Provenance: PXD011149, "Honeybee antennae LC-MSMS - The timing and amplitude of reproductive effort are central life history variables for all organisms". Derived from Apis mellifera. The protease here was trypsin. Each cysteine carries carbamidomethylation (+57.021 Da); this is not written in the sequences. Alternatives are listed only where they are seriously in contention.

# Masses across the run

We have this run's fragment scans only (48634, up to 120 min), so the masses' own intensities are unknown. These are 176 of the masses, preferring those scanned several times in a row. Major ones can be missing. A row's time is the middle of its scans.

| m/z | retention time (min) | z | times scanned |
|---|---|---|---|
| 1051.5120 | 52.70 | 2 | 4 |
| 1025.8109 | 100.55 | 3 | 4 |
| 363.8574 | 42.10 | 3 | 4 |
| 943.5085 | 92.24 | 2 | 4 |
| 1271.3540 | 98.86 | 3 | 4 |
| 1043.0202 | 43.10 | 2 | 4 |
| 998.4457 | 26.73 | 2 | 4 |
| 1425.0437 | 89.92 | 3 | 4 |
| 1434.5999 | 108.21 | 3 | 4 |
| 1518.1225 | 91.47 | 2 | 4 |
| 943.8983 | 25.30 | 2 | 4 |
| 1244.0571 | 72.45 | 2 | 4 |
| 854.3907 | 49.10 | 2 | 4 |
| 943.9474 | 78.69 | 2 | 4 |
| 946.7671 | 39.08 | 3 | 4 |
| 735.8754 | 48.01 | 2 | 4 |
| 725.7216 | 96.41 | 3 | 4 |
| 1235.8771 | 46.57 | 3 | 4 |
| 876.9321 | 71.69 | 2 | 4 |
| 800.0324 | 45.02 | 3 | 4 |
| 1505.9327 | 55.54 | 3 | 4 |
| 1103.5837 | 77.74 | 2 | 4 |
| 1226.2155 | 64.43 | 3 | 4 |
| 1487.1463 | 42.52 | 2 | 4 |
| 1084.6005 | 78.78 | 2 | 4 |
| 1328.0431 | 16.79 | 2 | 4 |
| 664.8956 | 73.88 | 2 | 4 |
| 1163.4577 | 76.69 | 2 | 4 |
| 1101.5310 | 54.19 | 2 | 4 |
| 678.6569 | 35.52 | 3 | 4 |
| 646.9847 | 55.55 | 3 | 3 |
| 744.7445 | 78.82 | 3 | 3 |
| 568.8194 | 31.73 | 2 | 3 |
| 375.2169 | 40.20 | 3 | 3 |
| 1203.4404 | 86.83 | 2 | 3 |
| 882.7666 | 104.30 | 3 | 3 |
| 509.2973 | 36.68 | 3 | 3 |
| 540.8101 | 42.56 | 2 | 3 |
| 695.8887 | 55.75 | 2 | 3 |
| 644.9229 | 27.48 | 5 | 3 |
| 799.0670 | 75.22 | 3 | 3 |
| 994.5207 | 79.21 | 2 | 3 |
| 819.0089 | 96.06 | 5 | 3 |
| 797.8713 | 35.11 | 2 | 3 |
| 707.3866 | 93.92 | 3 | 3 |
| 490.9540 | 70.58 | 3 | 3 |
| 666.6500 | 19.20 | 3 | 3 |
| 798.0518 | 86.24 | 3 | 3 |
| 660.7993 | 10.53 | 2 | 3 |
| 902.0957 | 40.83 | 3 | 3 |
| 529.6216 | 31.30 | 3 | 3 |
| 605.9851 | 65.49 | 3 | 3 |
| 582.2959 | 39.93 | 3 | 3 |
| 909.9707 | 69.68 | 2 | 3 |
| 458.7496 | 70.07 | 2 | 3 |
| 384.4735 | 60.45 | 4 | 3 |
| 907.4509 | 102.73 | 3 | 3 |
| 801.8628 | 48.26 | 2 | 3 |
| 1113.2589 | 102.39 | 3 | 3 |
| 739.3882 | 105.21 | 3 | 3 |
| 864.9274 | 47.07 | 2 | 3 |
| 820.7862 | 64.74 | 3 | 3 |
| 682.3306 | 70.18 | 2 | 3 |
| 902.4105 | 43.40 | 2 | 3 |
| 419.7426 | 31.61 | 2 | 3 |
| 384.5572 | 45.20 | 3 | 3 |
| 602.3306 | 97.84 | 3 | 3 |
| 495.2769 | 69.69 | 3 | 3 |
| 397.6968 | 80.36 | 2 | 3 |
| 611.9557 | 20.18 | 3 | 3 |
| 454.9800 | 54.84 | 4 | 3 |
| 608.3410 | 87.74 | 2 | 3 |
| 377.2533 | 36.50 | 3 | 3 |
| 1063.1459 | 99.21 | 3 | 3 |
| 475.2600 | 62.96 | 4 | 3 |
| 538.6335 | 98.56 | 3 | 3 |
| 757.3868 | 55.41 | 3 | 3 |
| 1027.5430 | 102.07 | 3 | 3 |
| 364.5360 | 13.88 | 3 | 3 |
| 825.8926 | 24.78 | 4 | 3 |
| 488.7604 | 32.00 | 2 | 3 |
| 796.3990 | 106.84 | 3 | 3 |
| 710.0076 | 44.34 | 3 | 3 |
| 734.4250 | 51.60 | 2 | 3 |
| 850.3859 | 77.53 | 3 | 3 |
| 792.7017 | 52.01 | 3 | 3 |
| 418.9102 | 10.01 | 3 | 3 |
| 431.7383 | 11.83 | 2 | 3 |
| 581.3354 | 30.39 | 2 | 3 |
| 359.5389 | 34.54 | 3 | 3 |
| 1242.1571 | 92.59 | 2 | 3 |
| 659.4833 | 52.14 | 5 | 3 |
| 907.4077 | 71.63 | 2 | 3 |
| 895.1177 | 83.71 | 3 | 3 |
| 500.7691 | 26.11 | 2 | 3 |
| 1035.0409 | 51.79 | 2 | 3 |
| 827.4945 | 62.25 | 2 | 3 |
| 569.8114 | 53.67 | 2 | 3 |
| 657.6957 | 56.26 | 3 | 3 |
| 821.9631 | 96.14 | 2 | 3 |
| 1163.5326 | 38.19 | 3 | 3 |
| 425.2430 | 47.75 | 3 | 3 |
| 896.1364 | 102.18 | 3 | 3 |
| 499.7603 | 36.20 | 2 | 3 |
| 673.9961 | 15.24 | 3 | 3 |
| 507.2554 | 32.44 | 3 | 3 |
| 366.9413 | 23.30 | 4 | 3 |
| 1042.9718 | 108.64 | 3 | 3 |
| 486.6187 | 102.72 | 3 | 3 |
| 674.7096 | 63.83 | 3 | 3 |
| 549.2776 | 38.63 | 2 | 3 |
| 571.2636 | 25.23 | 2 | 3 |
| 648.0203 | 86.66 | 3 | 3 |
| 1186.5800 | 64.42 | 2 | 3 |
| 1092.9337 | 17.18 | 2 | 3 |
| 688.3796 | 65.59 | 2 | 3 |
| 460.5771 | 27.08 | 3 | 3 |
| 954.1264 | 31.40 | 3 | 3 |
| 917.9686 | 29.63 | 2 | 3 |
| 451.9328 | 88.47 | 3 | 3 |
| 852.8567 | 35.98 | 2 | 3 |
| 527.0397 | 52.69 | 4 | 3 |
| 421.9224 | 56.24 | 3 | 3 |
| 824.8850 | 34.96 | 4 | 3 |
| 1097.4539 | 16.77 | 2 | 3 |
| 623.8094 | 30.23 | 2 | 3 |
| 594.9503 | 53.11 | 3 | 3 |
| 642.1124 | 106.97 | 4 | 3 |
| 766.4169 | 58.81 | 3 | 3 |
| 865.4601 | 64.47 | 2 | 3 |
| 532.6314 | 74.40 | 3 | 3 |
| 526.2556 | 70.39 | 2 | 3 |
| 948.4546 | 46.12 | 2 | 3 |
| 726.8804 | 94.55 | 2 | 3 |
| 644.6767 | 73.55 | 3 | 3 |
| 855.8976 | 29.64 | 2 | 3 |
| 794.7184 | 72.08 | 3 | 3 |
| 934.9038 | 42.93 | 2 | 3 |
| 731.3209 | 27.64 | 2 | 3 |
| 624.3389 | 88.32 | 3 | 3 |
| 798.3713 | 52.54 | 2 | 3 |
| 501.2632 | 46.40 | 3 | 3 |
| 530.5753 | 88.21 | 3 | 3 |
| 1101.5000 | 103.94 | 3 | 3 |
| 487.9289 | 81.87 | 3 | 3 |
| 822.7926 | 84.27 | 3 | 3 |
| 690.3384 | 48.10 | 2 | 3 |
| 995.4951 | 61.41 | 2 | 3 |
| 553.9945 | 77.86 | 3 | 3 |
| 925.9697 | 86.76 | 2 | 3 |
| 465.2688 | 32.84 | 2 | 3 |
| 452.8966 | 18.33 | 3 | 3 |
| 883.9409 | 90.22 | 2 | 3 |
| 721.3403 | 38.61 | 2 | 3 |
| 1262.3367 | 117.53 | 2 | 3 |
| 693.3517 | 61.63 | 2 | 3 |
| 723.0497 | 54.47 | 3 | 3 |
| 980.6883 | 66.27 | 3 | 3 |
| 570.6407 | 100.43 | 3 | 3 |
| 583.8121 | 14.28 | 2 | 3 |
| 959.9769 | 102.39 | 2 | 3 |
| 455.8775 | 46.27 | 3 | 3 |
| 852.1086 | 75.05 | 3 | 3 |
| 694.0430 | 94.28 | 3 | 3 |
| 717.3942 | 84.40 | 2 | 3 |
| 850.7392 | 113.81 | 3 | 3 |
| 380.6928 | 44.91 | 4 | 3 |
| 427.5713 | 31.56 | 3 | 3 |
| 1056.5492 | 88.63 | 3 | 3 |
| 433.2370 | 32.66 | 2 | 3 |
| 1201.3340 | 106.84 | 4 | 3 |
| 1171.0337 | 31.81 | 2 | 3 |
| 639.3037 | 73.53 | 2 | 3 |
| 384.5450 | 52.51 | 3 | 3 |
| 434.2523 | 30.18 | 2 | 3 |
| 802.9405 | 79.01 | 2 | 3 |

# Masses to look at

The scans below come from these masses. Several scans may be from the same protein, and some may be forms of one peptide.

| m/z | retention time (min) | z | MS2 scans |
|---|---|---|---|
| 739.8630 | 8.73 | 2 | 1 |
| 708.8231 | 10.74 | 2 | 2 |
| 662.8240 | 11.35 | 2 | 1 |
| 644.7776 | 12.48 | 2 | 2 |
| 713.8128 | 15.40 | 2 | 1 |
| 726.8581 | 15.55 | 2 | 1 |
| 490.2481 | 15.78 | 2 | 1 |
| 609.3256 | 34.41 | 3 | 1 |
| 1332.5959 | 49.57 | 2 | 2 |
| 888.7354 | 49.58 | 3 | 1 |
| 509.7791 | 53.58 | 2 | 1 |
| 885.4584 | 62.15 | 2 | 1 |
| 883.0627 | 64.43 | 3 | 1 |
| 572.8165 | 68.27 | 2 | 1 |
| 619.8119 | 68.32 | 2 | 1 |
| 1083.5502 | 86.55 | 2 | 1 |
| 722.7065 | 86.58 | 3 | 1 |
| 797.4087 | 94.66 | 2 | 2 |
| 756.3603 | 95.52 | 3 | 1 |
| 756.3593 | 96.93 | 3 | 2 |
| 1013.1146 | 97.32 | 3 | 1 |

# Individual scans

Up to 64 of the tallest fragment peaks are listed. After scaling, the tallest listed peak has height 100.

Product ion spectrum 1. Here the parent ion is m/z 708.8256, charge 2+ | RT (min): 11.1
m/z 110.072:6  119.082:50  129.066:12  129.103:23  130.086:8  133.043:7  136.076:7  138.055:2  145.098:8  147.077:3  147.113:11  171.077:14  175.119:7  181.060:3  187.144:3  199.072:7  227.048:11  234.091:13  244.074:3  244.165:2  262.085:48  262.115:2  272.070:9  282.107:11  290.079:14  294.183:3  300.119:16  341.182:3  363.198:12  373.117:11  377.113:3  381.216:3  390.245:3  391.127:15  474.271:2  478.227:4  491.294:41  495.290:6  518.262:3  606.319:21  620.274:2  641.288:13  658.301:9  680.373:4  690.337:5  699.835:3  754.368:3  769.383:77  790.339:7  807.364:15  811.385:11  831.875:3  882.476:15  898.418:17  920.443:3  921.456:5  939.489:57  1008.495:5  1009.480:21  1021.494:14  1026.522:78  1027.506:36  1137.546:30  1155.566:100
Ion assignments: 147.113: y1+ +K | 390.245: y3+ +SR | 491.294: y4+ +T | 606.319: y5+ +D | 769.383: y6+ +Y | 882.476: y7+ +I | 939.489: y8+ +G | 1026.522: y9+ +S | 1155.566: y10+ +E | 658.301: y11++ +C | 262.085: b2+ +TC | 391.127: b3+ +E | 129.103: y1-H2O+ | 130.086: y1-NH3+ | 474.271: y4-NH3+ | 1137.546: y10-H2O+ | 244.074: b2-H2O+ | 373.117: b3-H2O+ | 234.091: a2+ | 272.070: internal CE-H2O | 290.079: internal CE | 377.113: internal CES | 133.043: C(cam) immonium | 136.076: Y immonium
Proposed sequence: TCESGIYDTSRK [99%]
Protein: Uncharacterized protein LOC726268 (726268, A0A7M7GA19)

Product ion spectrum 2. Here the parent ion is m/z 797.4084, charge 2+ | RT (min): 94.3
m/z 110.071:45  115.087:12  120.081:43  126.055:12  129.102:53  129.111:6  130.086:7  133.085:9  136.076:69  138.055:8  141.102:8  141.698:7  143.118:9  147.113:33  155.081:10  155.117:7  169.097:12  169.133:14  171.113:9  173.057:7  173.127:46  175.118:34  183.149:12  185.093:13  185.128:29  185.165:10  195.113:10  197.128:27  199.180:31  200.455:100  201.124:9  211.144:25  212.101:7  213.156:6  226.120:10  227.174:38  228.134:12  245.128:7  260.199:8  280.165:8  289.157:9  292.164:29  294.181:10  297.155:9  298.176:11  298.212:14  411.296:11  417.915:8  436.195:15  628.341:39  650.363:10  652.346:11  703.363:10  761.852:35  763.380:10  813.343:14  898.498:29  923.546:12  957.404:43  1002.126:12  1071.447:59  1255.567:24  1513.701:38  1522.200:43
Ion assignments: no ion series assigned
Proposed sequence: not identified

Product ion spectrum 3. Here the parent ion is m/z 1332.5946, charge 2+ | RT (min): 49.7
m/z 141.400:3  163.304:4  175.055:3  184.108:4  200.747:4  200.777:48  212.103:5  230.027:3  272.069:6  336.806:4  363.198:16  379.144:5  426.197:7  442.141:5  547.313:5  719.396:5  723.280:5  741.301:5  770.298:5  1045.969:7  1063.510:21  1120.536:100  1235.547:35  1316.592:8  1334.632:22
Ion assignments: 363.198: y3+ +STR | 547.313: y5+ +AI | 719.396: y7+ +AT | 1063.510: y10+ +PCS | 1120.536: y11+ +G | 1235.547: y12+ +D | 1334.632: y13+ +V | 1045.969: y20++ | 1316.592: y13-H2O+ | 272.069: b2-NH3+ | 770.298: b7-NH3+ | 184.108: internal PN-CO | 212.103: internal PN | 426.197: internal PNVD
Proposed sequence: QCSTPNVDEADIVDGPCSATAISTR [90%]
Protein: Uncharacterized protein LOC726268 (726268, A0A7M7GA19)

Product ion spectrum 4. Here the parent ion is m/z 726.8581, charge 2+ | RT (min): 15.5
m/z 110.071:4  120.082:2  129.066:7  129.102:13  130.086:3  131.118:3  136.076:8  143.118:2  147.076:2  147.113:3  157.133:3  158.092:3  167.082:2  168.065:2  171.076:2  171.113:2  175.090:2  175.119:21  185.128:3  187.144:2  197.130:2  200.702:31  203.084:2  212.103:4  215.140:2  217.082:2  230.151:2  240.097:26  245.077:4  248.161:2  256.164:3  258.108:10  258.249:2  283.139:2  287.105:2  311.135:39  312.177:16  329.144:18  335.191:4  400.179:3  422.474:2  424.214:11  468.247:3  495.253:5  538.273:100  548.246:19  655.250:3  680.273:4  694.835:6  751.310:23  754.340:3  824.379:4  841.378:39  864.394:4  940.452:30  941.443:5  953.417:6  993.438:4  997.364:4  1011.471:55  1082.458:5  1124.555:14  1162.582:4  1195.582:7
Ion assignments: 175.119: y1+ +R | 312.177: y2+ +H | 538.273: y4+ +PE | 754.340: y6+ +TD | 841.378: y7+ +S | 940.452: y8+ +V | 1011.471: y9+ +A | 1124.555: y10+ +L | 258.108: b2+ +EQ | 329.144: b3+ +A | 158.092: y1-NH3+ | 240.097: b2-H2O+ | 311.135: b3-H2O+ | 424.214: b4-H2O+ | 495.253: b5-H2O+ | 143.118: internal AV-CO | 157.133: internal AL-CO | 171.113: internal AV | 185.128: internal AL | 217.082: internal TD | 256.164: internal ALA | 110.071: H immonium
Proposed sequence: EQALAVSTDPEHR [99%]
Protein: Coatomer subunit beta' (LOC409990, A0A7M7GEC3)

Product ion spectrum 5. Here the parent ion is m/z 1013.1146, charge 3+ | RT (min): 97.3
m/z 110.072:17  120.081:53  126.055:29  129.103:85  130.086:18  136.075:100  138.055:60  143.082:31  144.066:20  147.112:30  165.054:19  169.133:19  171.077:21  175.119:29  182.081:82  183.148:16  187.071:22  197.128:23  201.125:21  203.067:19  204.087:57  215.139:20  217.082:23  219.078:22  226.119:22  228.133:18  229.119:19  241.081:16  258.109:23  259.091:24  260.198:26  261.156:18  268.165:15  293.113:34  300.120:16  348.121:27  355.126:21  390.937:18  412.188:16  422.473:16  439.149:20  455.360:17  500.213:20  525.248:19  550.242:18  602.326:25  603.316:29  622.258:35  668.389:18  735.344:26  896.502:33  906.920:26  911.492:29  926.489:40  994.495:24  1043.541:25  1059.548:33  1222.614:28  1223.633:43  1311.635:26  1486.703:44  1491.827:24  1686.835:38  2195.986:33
Ion assignments: 147.112: y1+ +K | 260.198: y2+ +L | 1043.541: y8+ | 1486.703: y12+ | 1686.835: y14+ +SL | 203.067: b2+ +SD | 129.103: y1-H2O+ | 130.086: y1-NH3+ | 735.344: y12-NH3++ | 110.072: H immonium | 120.081: F immonium
Proposed sequence: SDTSEEETEEDVSLEENAFEHLQELK [60%]; or other [40%]
Protein: Protein sel-1 homolog 1 (LOC409281, A0A7M7MNA5), if the peptide is right

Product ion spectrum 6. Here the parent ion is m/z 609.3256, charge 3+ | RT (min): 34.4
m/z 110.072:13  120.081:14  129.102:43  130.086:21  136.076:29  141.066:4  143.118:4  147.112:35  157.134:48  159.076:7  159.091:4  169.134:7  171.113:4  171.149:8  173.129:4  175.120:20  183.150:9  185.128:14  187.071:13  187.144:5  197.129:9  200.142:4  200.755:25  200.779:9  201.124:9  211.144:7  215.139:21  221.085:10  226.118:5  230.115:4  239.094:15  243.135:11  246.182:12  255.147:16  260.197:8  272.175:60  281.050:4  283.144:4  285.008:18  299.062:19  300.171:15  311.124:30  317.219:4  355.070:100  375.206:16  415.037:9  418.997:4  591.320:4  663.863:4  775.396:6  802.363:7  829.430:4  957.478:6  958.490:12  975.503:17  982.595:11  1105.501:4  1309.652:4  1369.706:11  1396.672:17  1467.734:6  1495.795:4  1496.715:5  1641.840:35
Ion assignments: 147.112: y1+ +K | 246.182: y2+ +V | 317.219: y3+ +A | 982.595: y9+ | 663.863: y12++ +TQD | 1641.840: y15+ +GEE | 185.128: b2+ +AL | 1396.672: b13+ | 129.102: y1-H2O+ | 130.086: y1-NH3+ | 157.134: a2+
Proposed sequence: ALGEETQDGERLPLAVK [90%]
Protein: Coatomer subunit beta' (LOC409990, A0A7M7GEC3)

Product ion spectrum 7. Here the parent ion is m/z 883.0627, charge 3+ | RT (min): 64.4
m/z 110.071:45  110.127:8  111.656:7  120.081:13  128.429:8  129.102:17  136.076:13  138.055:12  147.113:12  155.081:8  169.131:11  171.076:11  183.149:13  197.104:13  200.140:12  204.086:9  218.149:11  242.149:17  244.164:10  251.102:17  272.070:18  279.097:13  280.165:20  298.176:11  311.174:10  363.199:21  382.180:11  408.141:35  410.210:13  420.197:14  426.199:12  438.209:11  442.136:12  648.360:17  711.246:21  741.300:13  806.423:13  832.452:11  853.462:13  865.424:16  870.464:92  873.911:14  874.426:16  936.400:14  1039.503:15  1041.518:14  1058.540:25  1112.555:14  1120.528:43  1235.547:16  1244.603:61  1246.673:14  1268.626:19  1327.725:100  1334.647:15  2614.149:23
Compared with scan 3, this peptide measures about 17.01 Da lighter. Recurring here: scan 3's y3+, y11+, y12+ and y13+.
Ion assignments: 363.199: y3+ +STR | 648.360: y6+ +TAI | 806.423: y8+ +SA | 1120.528: y11+ +GPC | 1235.547: y12+ +D | 1334.647: y13+ +V | 272.070: b2+ +(pyro)-QC | 442.136: b4-H2O+
Proposed sequence: (pyro)-QCSTPNVDEADIVDGPCSATAISTR [90%]
Protein: Uncharacterized protein LOC726268 (726268, A0A7M7GA19)

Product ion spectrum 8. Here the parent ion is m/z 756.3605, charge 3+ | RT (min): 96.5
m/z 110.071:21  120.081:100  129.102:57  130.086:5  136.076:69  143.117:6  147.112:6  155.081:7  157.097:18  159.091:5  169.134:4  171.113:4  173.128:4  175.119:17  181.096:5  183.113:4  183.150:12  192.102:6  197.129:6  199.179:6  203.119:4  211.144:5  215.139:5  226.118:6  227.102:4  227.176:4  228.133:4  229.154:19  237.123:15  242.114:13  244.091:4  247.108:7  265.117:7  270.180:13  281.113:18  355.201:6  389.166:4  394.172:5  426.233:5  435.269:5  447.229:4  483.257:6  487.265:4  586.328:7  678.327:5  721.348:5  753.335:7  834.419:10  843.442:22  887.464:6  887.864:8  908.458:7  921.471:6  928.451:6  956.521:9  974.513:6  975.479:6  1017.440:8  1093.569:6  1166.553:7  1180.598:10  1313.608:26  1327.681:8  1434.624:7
Ion assignments: 147.112: y1+ +K | 753.335: y6+ | 1017.440: y8+ +TY | 928.451: y16++ | 265.117: b2+ +YT | 834.419: b7+ | 129.102: y1-H2O+ | 130.086: y1-NH3+ | 247.108: b2-H2O+ | 394.172: b3-H2O+ | 237.123: a2+ | 110.071: H immonium | 120.081: F immonium | 136.076: Y immonium
Proposed sequence: YTFATHIPGVYTYCFGNQK [90%]
Protein: Transmembrane emp24 domain-containing protein (552602, A0A7M7GTG7)

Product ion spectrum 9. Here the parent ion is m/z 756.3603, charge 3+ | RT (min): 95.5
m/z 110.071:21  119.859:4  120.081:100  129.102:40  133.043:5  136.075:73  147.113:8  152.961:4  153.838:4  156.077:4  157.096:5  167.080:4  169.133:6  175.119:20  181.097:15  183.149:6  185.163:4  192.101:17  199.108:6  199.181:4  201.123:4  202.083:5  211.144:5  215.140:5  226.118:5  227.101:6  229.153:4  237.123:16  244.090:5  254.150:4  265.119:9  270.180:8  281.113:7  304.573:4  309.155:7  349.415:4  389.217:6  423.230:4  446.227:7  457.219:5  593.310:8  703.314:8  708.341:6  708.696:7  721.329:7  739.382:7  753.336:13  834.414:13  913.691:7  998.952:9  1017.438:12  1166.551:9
Same precursor as scan 8. Recurring here: that scan's b2+, b7+, y1+, y6+ and y8+.
Ion assignments: 147.113: y1+ +K | 389.217: y3+ +NQ | 446.227: y4+ +G | 593.310: y5+ +F | 753.336: y6+ +C | 1017.438: y8+ +TY | 265.119: b2+ +YT | 721.329: b6+ | 834.414: b7+ +I | 129.102: y1-H2O+ | 703.314: b6-H2O+ | 237.123: a2+ | 157.096: internal GV | 183.149: internal IP-CO | 211.144: internal IP | 254.150: internal PGV | 457.219: internal FATH | 110.071: H immonium | 120.081: F immonium | 133.043: C(cam) immonium | 136.075: Y immonium
Proposed sequence: YTFATHIPGVYTYCFGNQK [99%]
Protein: Transmembrane emp24 domain-containing protein (552602, A0A7M7GTG7)

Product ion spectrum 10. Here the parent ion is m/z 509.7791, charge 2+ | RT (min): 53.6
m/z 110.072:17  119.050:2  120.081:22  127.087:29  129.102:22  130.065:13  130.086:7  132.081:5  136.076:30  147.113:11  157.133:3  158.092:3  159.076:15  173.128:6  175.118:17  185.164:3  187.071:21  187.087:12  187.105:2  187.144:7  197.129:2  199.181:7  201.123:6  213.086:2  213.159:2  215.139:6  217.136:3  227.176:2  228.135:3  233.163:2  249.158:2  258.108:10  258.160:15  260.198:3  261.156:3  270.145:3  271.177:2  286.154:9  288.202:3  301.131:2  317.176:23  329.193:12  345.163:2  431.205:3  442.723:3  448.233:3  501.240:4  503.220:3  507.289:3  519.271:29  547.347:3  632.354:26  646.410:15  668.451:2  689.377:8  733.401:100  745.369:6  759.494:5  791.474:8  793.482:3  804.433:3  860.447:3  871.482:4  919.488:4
Ion assignments: 175.118: y1+ +R | 288.202: y2+ +L | 448.233: y3+ +C | 519.271: y4+ +A | 632.354: y5+ +I | 733.401: y6+ +T | 919.488: y7+ +W | 286.154: b2+ +VW | 158.092: y1-NH3+ | 271.177: y2-NH3+ | 431.205: y3-NH3+ | 258.160: a2+
Proposed sequence: VWTIACLR [99%]
Protein: Coatomer subunit beta' (LOC409990, A0A7M7GEC3)

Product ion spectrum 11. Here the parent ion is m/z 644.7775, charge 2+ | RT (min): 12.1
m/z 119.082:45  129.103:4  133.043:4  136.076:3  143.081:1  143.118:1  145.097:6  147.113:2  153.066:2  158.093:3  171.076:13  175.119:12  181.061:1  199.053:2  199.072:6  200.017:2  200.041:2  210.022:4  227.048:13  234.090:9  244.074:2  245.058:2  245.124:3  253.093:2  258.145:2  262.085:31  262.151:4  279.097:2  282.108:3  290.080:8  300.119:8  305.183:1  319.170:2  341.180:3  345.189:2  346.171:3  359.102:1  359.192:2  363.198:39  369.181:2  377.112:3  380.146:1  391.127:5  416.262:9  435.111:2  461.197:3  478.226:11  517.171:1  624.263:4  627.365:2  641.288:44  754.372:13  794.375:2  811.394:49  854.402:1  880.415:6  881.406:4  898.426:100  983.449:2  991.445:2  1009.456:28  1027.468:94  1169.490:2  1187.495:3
Against scan 1, the neutral mass is about 128.10 Da lighter. Shared peaks include scan 1's b2+ and b3+. Moved by the same mass: that scan's y3+ to 262.151 (y2+ here), y4+ to 363.198 (y3+ here), y5+ to 478.226 (y4+ here), y6+ to 641.288 (y5+ here), y7+ to 754.372 (y6+ here).
Ion assignments: 175.119: y1+ +R | 262.151: y2+ +S | 363.198: y3+ +T | 478.226: y4+ +D | 641.288: y5+ +Y | 754.372: y6+ +I | 811.394: y7+ +G | 898.426: y8+ +S | 1027.468: y9+ +E | 1187.495: y10+ +C | 262.085: b2+ +TC | 391.127: b3+ +E | 158.093: y1-NH3+ | 245.124: y2-NH3+ | 345.189: y3-H2O+ | 346.171: y3-NH3+ | 461.197: y4-NH3+ | 624.263: y5-NH3+ | 794.375: y7-NH3+ | 880.415: y8-H2O+ | 881.406: y8-NH3+ | 1009.456: y9-H2O+ | 1169.490: y10-H2O+ | 244.074: b2-H2O+ | 517.171: b5-H2O+ | 234.090: a2+ | 258.145: internal SGI | 279.097: internal YD | 290.080: internal CE | 359.102: internal CES-H2O | 377.112: internal CES | 380.146: internal YDT | 133.043: C(cam) immonium | 136.076: Y immonium
Proposed sequence: TCESGIYDTSR [99%]
Protein: Uncharacterized protein LOC726268 (726268, A0A7M7GA19)

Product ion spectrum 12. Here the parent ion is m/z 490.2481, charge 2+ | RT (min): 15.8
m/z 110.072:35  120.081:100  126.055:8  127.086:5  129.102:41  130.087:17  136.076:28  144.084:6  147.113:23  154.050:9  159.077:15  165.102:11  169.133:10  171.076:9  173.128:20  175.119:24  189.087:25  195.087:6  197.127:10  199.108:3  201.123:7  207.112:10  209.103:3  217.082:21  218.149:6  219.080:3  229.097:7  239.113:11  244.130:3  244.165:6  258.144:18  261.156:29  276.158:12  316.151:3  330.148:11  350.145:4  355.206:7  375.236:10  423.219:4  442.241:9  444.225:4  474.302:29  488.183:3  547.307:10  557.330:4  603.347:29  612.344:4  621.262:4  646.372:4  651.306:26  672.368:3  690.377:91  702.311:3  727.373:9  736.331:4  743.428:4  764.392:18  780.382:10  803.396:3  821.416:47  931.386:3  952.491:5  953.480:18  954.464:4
Ion assignments: 175.119: y1+ +R | 375.236: y3+ +VT | 474.302: y4+ +V | 603.347: y5+ +E | 690.377: y6+ +S | 821.416: y7+ +M | 159.077: b2+ +SA | 672.368: y6-H2O+ | 488.183: b5-H2O+ | 316.151: internal SEV
Proposed sequence: SAMSEVVTR [99%]
Protein: Large ribosomal subunit protein eL31 (413875, A0A7M7GB39)

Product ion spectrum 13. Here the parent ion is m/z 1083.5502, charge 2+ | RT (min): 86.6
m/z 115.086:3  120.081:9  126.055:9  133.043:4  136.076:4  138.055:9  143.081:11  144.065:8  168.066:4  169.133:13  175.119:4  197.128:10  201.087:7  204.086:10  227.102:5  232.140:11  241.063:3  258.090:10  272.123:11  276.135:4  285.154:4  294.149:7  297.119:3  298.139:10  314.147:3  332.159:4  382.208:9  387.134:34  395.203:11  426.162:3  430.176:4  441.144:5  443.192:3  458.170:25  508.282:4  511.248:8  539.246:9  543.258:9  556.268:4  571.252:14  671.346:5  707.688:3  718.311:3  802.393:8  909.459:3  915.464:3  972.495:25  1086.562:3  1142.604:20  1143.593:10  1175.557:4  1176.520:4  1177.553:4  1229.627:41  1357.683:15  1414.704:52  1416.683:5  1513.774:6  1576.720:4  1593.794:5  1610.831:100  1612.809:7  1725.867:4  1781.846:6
Ion assignments: 175.119: y1+ +R | 232.140: y2+ +G | 395.203: y3+ +Y | 508.282: y4+ +L | 671.346: y5+ +Y | 802.393: y6+ +M | 915.464: y7+ +L | 972.495: y8+ +G | 1142.604: y10+ +GL | 1229.627: y11+ +S | 1357.683: y12+ +Q | 1414.704: y13+ +G | 1513.774: y14+ +V | 1610.831: y15+ +P | 143.081: b2+ +AA | 272.123: b3+ +E | 556.268: b6+ +LGN | 1593.794: y15-NH3+ | 539.246: b6-NH3+ | 115.086: a2+ | 169.133: internal PV-CO | 197.128: internal PV | 201.087: internal AE | 285.154: internal LGN | 382.208: internal LGNP | 571.252: internal MYLY | 136.076: Y immonium
Proposed sequence: AAELGNPVGQSGLGLMYLYGR [99%]
Protein: Protein sel-1 homolog 1 (LOC409281, A0A7M7MNA5)

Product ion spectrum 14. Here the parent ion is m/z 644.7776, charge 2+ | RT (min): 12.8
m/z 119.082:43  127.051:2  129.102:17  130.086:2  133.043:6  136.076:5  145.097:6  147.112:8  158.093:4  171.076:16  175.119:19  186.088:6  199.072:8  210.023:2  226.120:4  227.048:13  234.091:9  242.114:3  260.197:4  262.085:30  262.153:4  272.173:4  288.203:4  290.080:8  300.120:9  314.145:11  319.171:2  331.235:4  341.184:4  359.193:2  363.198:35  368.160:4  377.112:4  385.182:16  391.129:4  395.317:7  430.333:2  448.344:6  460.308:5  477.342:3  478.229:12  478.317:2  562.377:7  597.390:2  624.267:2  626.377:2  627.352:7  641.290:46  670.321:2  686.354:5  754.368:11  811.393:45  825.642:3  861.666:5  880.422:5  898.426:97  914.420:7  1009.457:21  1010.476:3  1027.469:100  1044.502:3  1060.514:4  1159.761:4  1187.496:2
The same precursor as scan 11. Recurring here: scan 11's y3+, y4+, y5+, y6+, y7+, y8+, y9+ and y10+.
Ion assignments: 175.119: y1+ +R | 262.153: y2+ +S | 363.198: y3+ +T | 478.229: y4+ +D | 641.290: y5+ +Y | 754.368: y6+ +I | 811.393: y7+ +G | 898.426: y8+ +S | 1027.469: y9+ +E | 1187.496: y10+ +C | 262.085: b2+ +TC | 391.129: b3+ +E | 158.093: y1-NH3+ | 624.267: y5-NH3+ | 880.422: y8-H2O+ | 1009.457: y9-H2O+ | 234.091: a2+ | 290.080: internal CE | 377.112: internal CES | 133.043: C(cam) immonium | 136.076: Y immonium
Proposed sequence: TCESGIYDTSR [99%]
Protein: Uncharacterized protein LOC726268 (726268, A0A7M7GA19)

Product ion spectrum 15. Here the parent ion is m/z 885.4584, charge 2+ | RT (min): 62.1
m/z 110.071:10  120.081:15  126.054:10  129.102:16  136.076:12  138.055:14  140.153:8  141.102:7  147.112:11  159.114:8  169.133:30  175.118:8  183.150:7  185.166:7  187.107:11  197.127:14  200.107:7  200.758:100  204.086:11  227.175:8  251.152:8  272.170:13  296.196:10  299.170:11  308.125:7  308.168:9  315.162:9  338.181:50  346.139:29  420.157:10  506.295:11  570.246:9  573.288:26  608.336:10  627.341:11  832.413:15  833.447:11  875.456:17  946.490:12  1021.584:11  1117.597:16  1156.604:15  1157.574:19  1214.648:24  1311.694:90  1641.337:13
Ion assignments: 175.118: y1+ +R | 338.181: y2+ +Y | 1117.597: y9+ | 1214.648: y10+ +P | 1311.694: y11+ +P | 299.170: b3+ +VAQ | 120.081: F immonium | 136.076: Y immonium
Proposed sequence: VAQCPPPPLIFPDYR [90%]
Protein: 2-hydroxyacyl-CoA lyase (LOC552738, A0A7M6UX09)

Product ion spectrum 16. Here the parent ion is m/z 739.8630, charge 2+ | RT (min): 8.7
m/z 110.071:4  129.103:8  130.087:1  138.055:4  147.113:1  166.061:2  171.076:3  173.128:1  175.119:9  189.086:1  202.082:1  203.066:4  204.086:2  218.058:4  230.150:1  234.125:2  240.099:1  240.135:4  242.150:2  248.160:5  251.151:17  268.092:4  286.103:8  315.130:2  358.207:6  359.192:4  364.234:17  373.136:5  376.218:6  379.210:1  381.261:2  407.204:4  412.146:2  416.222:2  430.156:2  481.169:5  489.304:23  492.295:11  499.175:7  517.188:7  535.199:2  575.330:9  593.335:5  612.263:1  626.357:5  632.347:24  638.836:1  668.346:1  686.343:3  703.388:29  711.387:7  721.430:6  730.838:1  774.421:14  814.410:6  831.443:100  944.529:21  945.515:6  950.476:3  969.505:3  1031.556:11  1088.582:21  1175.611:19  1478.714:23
Ion assignments: 175.119: y1+ +R | 575.330: y5+ | 632.347: y6+ +G | 703.388: y7+ +A | 774.421: y8+ +A | 831.443: y9+ +G | 416.222: y9++ | 944.529: y10+ +I | 1031.556: y11+ +S | 1088.582: y12+ +G | 1175.611: y13+ +S | 638.836: y14++ +T | 203.066: b2+ +DS | 535.199: b6+ | 814.410: y9-NH3+ | 286.103: b3-H2O+ | 373.136: b4-H2O+ | 430.156: b5-H2O+ | 517.188: b6-H2O+ | 1478.714: precursor+ | 171.076: internal ST-H2O | 189.086: internal ST | 242.150: internal IGA
Proposed sequence: DSTSGSIGAAGGTNKR [99%]
Protein: Uncharacterized protein LOC725324 isoform X1 (725324, A0A7M7FZG2)

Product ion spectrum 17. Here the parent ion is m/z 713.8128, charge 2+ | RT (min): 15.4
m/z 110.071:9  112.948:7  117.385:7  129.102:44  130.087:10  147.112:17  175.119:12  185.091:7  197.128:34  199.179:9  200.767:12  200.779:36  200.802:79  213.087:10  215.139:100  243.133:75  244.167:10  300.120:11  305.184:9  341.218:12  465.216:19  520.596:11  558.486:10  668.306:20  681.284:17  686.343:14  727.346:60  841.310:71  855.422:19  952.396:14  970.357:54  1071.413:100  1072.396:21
Ion assignments: 147.112: y1+ +K | 305.184: y3+ +GT | 465.216: y4+ +C | 681.284: y6+ +SE | 841.310: y7+ +C | 970.357: y8+ +E | 1071.413: y9+ +T | 243.133: b2+ +EL | 129.102: y1-H2O+ | 130.087: y1-NH3+ | 215.139: a2+
Proposed sequence: ELITECSECGTK [99%]
Protein: Protein-lysine N-trimethyltransferase SMYD5 (410597, A0A7M7R4W4)

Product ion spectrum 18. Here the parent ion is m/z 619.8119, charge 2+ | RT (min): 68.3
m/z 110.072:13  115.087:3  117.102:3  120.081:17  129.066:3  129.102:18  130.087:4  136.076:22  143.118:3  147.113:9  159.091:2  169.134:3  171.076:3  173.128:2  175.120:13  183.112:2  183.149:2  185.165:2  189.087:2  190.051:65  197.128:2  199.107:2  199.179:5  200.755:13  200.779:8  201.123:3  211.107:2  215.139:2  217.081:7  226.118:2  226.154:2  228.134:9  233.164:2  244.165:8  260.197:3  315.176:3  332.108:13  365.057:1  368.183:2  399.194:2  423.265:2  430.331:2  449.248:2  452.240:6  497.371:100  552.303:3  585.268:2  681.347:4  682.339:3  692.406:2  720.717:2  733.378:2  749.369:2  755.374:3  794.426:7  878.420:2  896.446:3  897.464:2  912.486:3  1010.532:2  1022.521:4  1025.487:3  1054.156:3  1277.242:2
Ion assignments: 147.113: y1+ +K | 260.197: y2+ +L | 423.265: y3+ +Y | 552.303: y4+ +E | 681.347: y5+ +E | 794.426: y6+ +I | 1022.521: y8+ +DL | 217.081: b2+ +TD | 332.108: b3+ +D | 129.102: y1-H2O+ | 130.087: y1-NH3+ | 189.087: a2+ | 136.076: Y immonium
Proposed sequence: TDDLIEEYLK [99%]
Protein: Abscission/NoCut checkpoint regulator (552088, A0A7M7RAJ9)

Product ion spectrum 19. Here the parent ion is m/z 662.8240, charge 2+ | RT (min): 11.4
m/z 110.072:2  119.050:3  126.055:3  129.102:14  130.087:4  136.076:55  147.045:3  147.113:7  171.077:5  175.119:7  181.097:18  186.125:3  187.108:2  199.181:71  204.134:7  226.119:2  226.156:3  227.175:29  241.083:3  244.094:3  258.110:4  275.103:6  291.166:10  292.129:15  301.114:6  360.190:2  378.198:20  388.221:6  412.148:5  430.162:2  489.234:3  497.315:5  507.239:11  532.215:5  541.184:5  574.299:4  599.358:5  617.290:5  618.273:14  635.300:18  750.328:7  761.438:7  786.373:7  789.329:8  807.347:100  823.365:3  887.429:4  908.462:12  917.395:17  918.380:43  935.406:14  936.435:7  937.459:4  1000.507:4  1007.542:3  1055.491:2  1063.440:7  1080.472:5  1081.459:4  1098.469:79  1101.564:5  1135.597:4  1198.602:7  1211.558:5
Ion assignments: 147.113: y1+ +K | 204.134: y2+ +G | 291.166: y3+ +S | 378.198: y4+ +S | 507.239: y5+ +E | 635.300: y6+ +Q | 750.328: y7+ +D | 807.347: y8+ +G | 935.406: y9+ +Q | 1098.469: y10+ +Y | 1211.558: y11+ +I | 227.175: b2+ +II | 129.102: y1-H2O+ | 130.087: y1-NH3+ | 186.125: y2-H2O+ | 187.108: y2-NH3+ | 360.190: y4-H2O+ | 489.234: y5-H2O+ | 617.290: y6-H2O+ | 618.273: y6-NH3+ | 789.329: y8-H2O+ | 917.395: y9-H2O+ | 918.380: y9-NH3+ | 199.181: a2+ | 244.094: internal DQ | 258.110: internal QE | 292.129: internal YQ | 301.114: internal QGD | 136.076: Y immonium
Proposed sequence: IIYQGDQESSGK [99%]
Protein: Transmembrane emp24 domain-containing protein (552602, A0A7M7GTG7)

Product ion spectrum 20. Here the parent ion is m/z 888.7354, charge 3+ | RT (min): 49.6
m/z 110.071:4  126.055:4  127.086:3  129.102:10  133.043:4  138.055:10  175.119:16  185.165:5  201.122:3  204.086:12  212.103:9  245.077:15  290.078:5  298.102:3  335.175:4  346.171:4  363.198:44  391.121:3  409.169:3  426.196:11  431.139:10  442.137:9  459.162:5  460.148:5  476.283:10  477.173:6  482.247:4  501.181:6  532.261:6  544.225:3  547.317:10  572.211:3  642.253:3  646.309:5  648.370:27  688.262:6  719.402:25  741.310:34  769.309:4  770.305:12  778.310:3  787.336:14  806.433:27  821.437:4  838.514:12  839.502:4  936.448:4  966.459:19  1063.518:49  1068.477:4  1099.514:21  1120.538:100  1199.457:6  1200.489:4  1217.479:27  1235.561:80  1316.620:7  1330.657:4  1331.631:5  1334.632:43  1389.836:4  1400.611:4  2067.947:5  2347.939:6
The same neutral mass as scan 3, at another charge and at about the same time. The peaks in common include scan 3's y3+, y5+, y7+, y10+, y11+, y12+ and y13+.
Ion assignments: 175.119: y1+ +R | 363.198: y3+ +ST | 476.283: y4+ +I | 547.317: y5+ +A | 648.370: y6+ +T | 719.402: y7+ +A | 806.433: y8+ +S | 966.459: y9+ +C | 1063.518: y10+ +P | 532.261: y10++ | 1120.538: y11+ +G | 1235.561: y12+ +D | 1334.632: y13+ +V | 477.173: b4+ | 688.262: b6+ +PN | 787.336: b7+ +V | 1217.479: b11+ | 346.171: y3-NH3+ | 1316.620: y13-H2O+ | 459.162: b4-H2O+ | 460.148: b4-NH3+ | 770.305: b7-NH3+ | 1199.457: b11-H2O+ | 201.122: internal IS | 212.103: internal PN | 245.077: internal DE | 426.196: internal PNVD | 431.139: internal DEAD | 133.043: C(cam) immonium
Proposed sequence: QCSTPNVDEADIVDGPCSATAISTR [99%]
Protein: Uncharacterized protein LOC726268 (726268, A0A7M7GA19)

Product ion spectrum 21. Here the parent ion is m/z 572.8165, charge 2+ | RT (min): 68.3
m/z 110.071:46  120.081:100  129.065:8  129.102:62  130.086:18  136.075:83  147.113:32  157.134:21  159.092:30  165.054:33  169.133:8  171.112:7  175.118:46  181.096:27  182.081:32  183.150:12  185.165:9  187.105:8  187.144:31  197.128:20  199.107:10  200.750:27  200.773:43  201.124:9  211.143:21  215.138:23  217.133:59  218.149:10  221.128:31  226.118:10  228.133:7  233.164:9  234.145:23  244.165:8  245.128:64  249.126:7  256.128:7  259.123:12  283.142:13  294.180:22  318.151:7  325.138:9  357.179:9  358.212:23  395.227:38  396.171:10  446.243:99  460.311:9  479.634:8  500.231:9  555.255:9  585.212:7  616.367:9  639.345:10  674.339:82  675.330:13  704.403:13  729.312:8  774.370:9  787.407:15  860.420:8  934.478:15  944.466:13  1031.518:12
Ion assignments: 147.113: y1+ +K | 218.149: y2+ +A | 446.243: y4+ +PM | 674.339: y6+ +PM | 934.478: y8+ +FL | 211.143: b2+ +IP | 358.212: b3+ +F | 129.102: y1-H2O+ | 130.086: y1-NH3+ | 201.124: y2-NH3+ | 183.150: a2+ | 120.081: F immonium
Proposed sequence: IPFLPMPMAK [99%]
Protein: 2-hydroxyacyl-CoA lyase (LOC552738, A0A7M6UX09)

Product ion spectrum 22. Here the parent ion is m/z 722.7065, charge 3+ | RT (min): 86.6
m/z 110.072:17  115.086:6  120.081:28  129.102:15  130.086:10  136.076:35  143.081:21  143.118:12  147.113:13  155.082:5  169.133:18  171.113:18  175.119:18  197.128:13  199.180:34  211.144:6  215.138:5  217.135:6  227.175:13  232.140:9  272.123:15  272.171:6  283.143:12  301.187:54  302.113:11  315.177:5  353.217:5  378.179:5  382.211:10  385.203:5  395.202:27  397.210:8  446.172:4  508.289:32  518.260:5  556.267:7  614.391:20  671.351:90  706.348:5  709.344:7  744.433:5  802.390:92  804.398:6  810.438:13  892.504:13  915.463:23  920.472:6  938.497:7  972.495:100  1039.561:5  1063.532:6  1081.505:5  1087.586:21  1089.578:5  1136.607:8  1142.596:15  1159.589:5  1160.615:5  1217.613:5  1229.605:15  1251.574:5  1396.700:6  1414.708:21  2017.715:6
Same neutral mass as scan 13, in a different charge state and at about the same time. Shared peaks include that scan's y3+, y4+, y5+, y6+, y7+, y8+, y10+ and y13+.
Ion assignments: 175.119: y1+ +R | 232.140: y2+ +G | 395.202: y3+ +Y | 508.289: y4+ +L | 671.351: y5+ +Y | 802.390: y6+ +M | 915.463: y7+ +L | 972.495: y8+ +G | 1142.596: y10+ +GL | 1414.708: y13+ +GQS | 143.081: b2+ +AA | 272.123: b3+ +E | 385.203: b4+ +L | 556.267: b6+ +GN | 378.179: y3-NH3+ | 1396.700: y13-H2O+ | 115.086: a2+ | 143.118: internal LG-CO | 169.133: internal PV-CO | 171.113: internal LG | 197.128: internal PV | 136.076: Y immonium
Proposed sequence: AAELGNPVGQSGLGLMYLYGR [99%]
Protein: Protein sel-1 homolog 1 (LOC409281, A0A7M7MNA5)

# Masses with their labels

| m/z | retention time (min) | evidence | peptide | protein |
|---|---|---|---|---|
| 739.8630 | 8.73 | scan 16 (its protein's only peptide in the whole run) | DSTSGSIGAAGGTNKR | Uncharacterized protein LOC725324 isoform X1 (A0A7M7FZG2) (rests on one peptide) |
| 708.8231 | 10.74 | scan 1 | TCESGIYDTSRK | Uncharacterized protein LOC726268 (A0A7M7GA19) |
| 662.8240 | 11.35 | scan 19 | IIYQGDQESSGK | Transmembrane emp24 domain-containing protein (A0A7M7GTG7) |
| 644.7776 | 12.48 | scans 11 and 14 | TCESGIYDTSR | Uncharacterized protein LOC726268 (A0A7M7GA19) |
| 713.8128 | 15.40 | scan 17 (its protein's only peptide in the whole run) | ELITECSECGTK | Protein-lysine N-trimethyltransferase SMYD5 (A0A7M7R4W4) (rests on one peptide) |
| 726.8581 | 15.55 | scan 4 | EQALAVSTDPEHR | Coatomer subunit beta' (A0A7M7GEC3) |
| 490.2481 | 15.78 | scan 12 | SAMSEVVTR | Large ribosomal subunit protein eL31 (A0A7M7GB39) |
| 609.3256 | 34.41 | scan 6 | ALGEETQDGERLPLAVK | Coatomer subunit beta' (A0A7M7GEC3) |
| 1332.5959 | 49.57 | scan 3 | QCSTPNVDEADIVDGPCSATAISTR | Uncharacterized protein LOC726268 (A0A7M7GA19) |
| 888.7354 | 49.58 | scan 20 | QCSTPNVDEADIVDGPCSATAISTR | Uncharacterized protein LOC726268 (A0A7M7GA19) |
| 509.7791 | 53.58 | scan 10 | VWTIACLR | Coatomer subunit beta' (A0A7M7GEC3) |
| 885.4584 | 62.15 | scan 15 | VAQCPPPPLIFPDYR | 2-hydroxyacyl-CoA lyase (A0A7M6UX09) |
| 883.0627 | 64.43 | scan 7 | (pyro)-QCSTPNVDEADIVDGPCSATAISTR | Uncharacterized protein LOC726268 (A0A7M7GA19) |
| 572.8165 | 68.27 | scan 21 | IPFLPMPMAK | 2-hydroxyacyl-CoA lyase (A0A7M6UX09) |
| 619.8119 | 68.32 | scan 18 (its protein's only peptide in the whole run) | TDDLIEEYLK | Abscission/NoCut checkpoint regulator (A0A7M7RAJ9) (rests on one peptide) |
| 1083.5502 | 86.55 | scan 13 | AAELGNPVGQSGLGLMYLYGR | Protein sel-1 homolog 1 (A0A7M7MNA5) |
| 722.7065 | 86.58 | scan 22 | AAELGNPVGQSGLGLMYLYGR | Protein sel-1 homolog 1 (A0A7M7MNA5) |
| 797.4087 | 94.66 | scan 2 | unknown | - |
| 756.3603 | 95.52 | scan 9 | YTFATHIPGVYTYCFGNQK | Transmembrane emp24 domain-containing protein (A0A7M7GTG7) |
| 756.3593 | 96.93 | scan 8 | YTFATHIPGVYTYCFGNQK | Transmembrane emp24 domain-containing protein (A0A7M7GTG7) |
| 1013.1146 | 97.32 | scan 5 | SDTSEEETEEDVSLEENAFEHLQELK (uncertain) | Protein sel-1 homolog 1 (A0A7M7MNA5), if the peptide is right |

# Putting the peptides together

- Scans 1, 3, 7, 11, 14 and 20: 3 peptides of Uncharacterized protein LOC726268 (726268, A0A7M7GA19). These scans cover residues 54-65 and 83-107 of its 152 residues.
- Scans 4, 6 and 10: 3 peptides of Coatomer subunit beta' (LOC409990, A0A7M7GEC3). These scans cover residues 274-281, 330-346 and 627-639 of its 864 residues.
- Scans 8, 9 and 19: 2 peptides of Transmembrane emp24 domain-containing protein (552602, A0A7M7GTG7). These scans cover residues 67-97 of its 205 residues.
- Scans 15 and 21: 2 peptides of 2-hydroxyacyl-CoA lyase (LOC552738, A0A7M6UX09). These scans cover residues 175-189 and 230-239 of its 566 residues.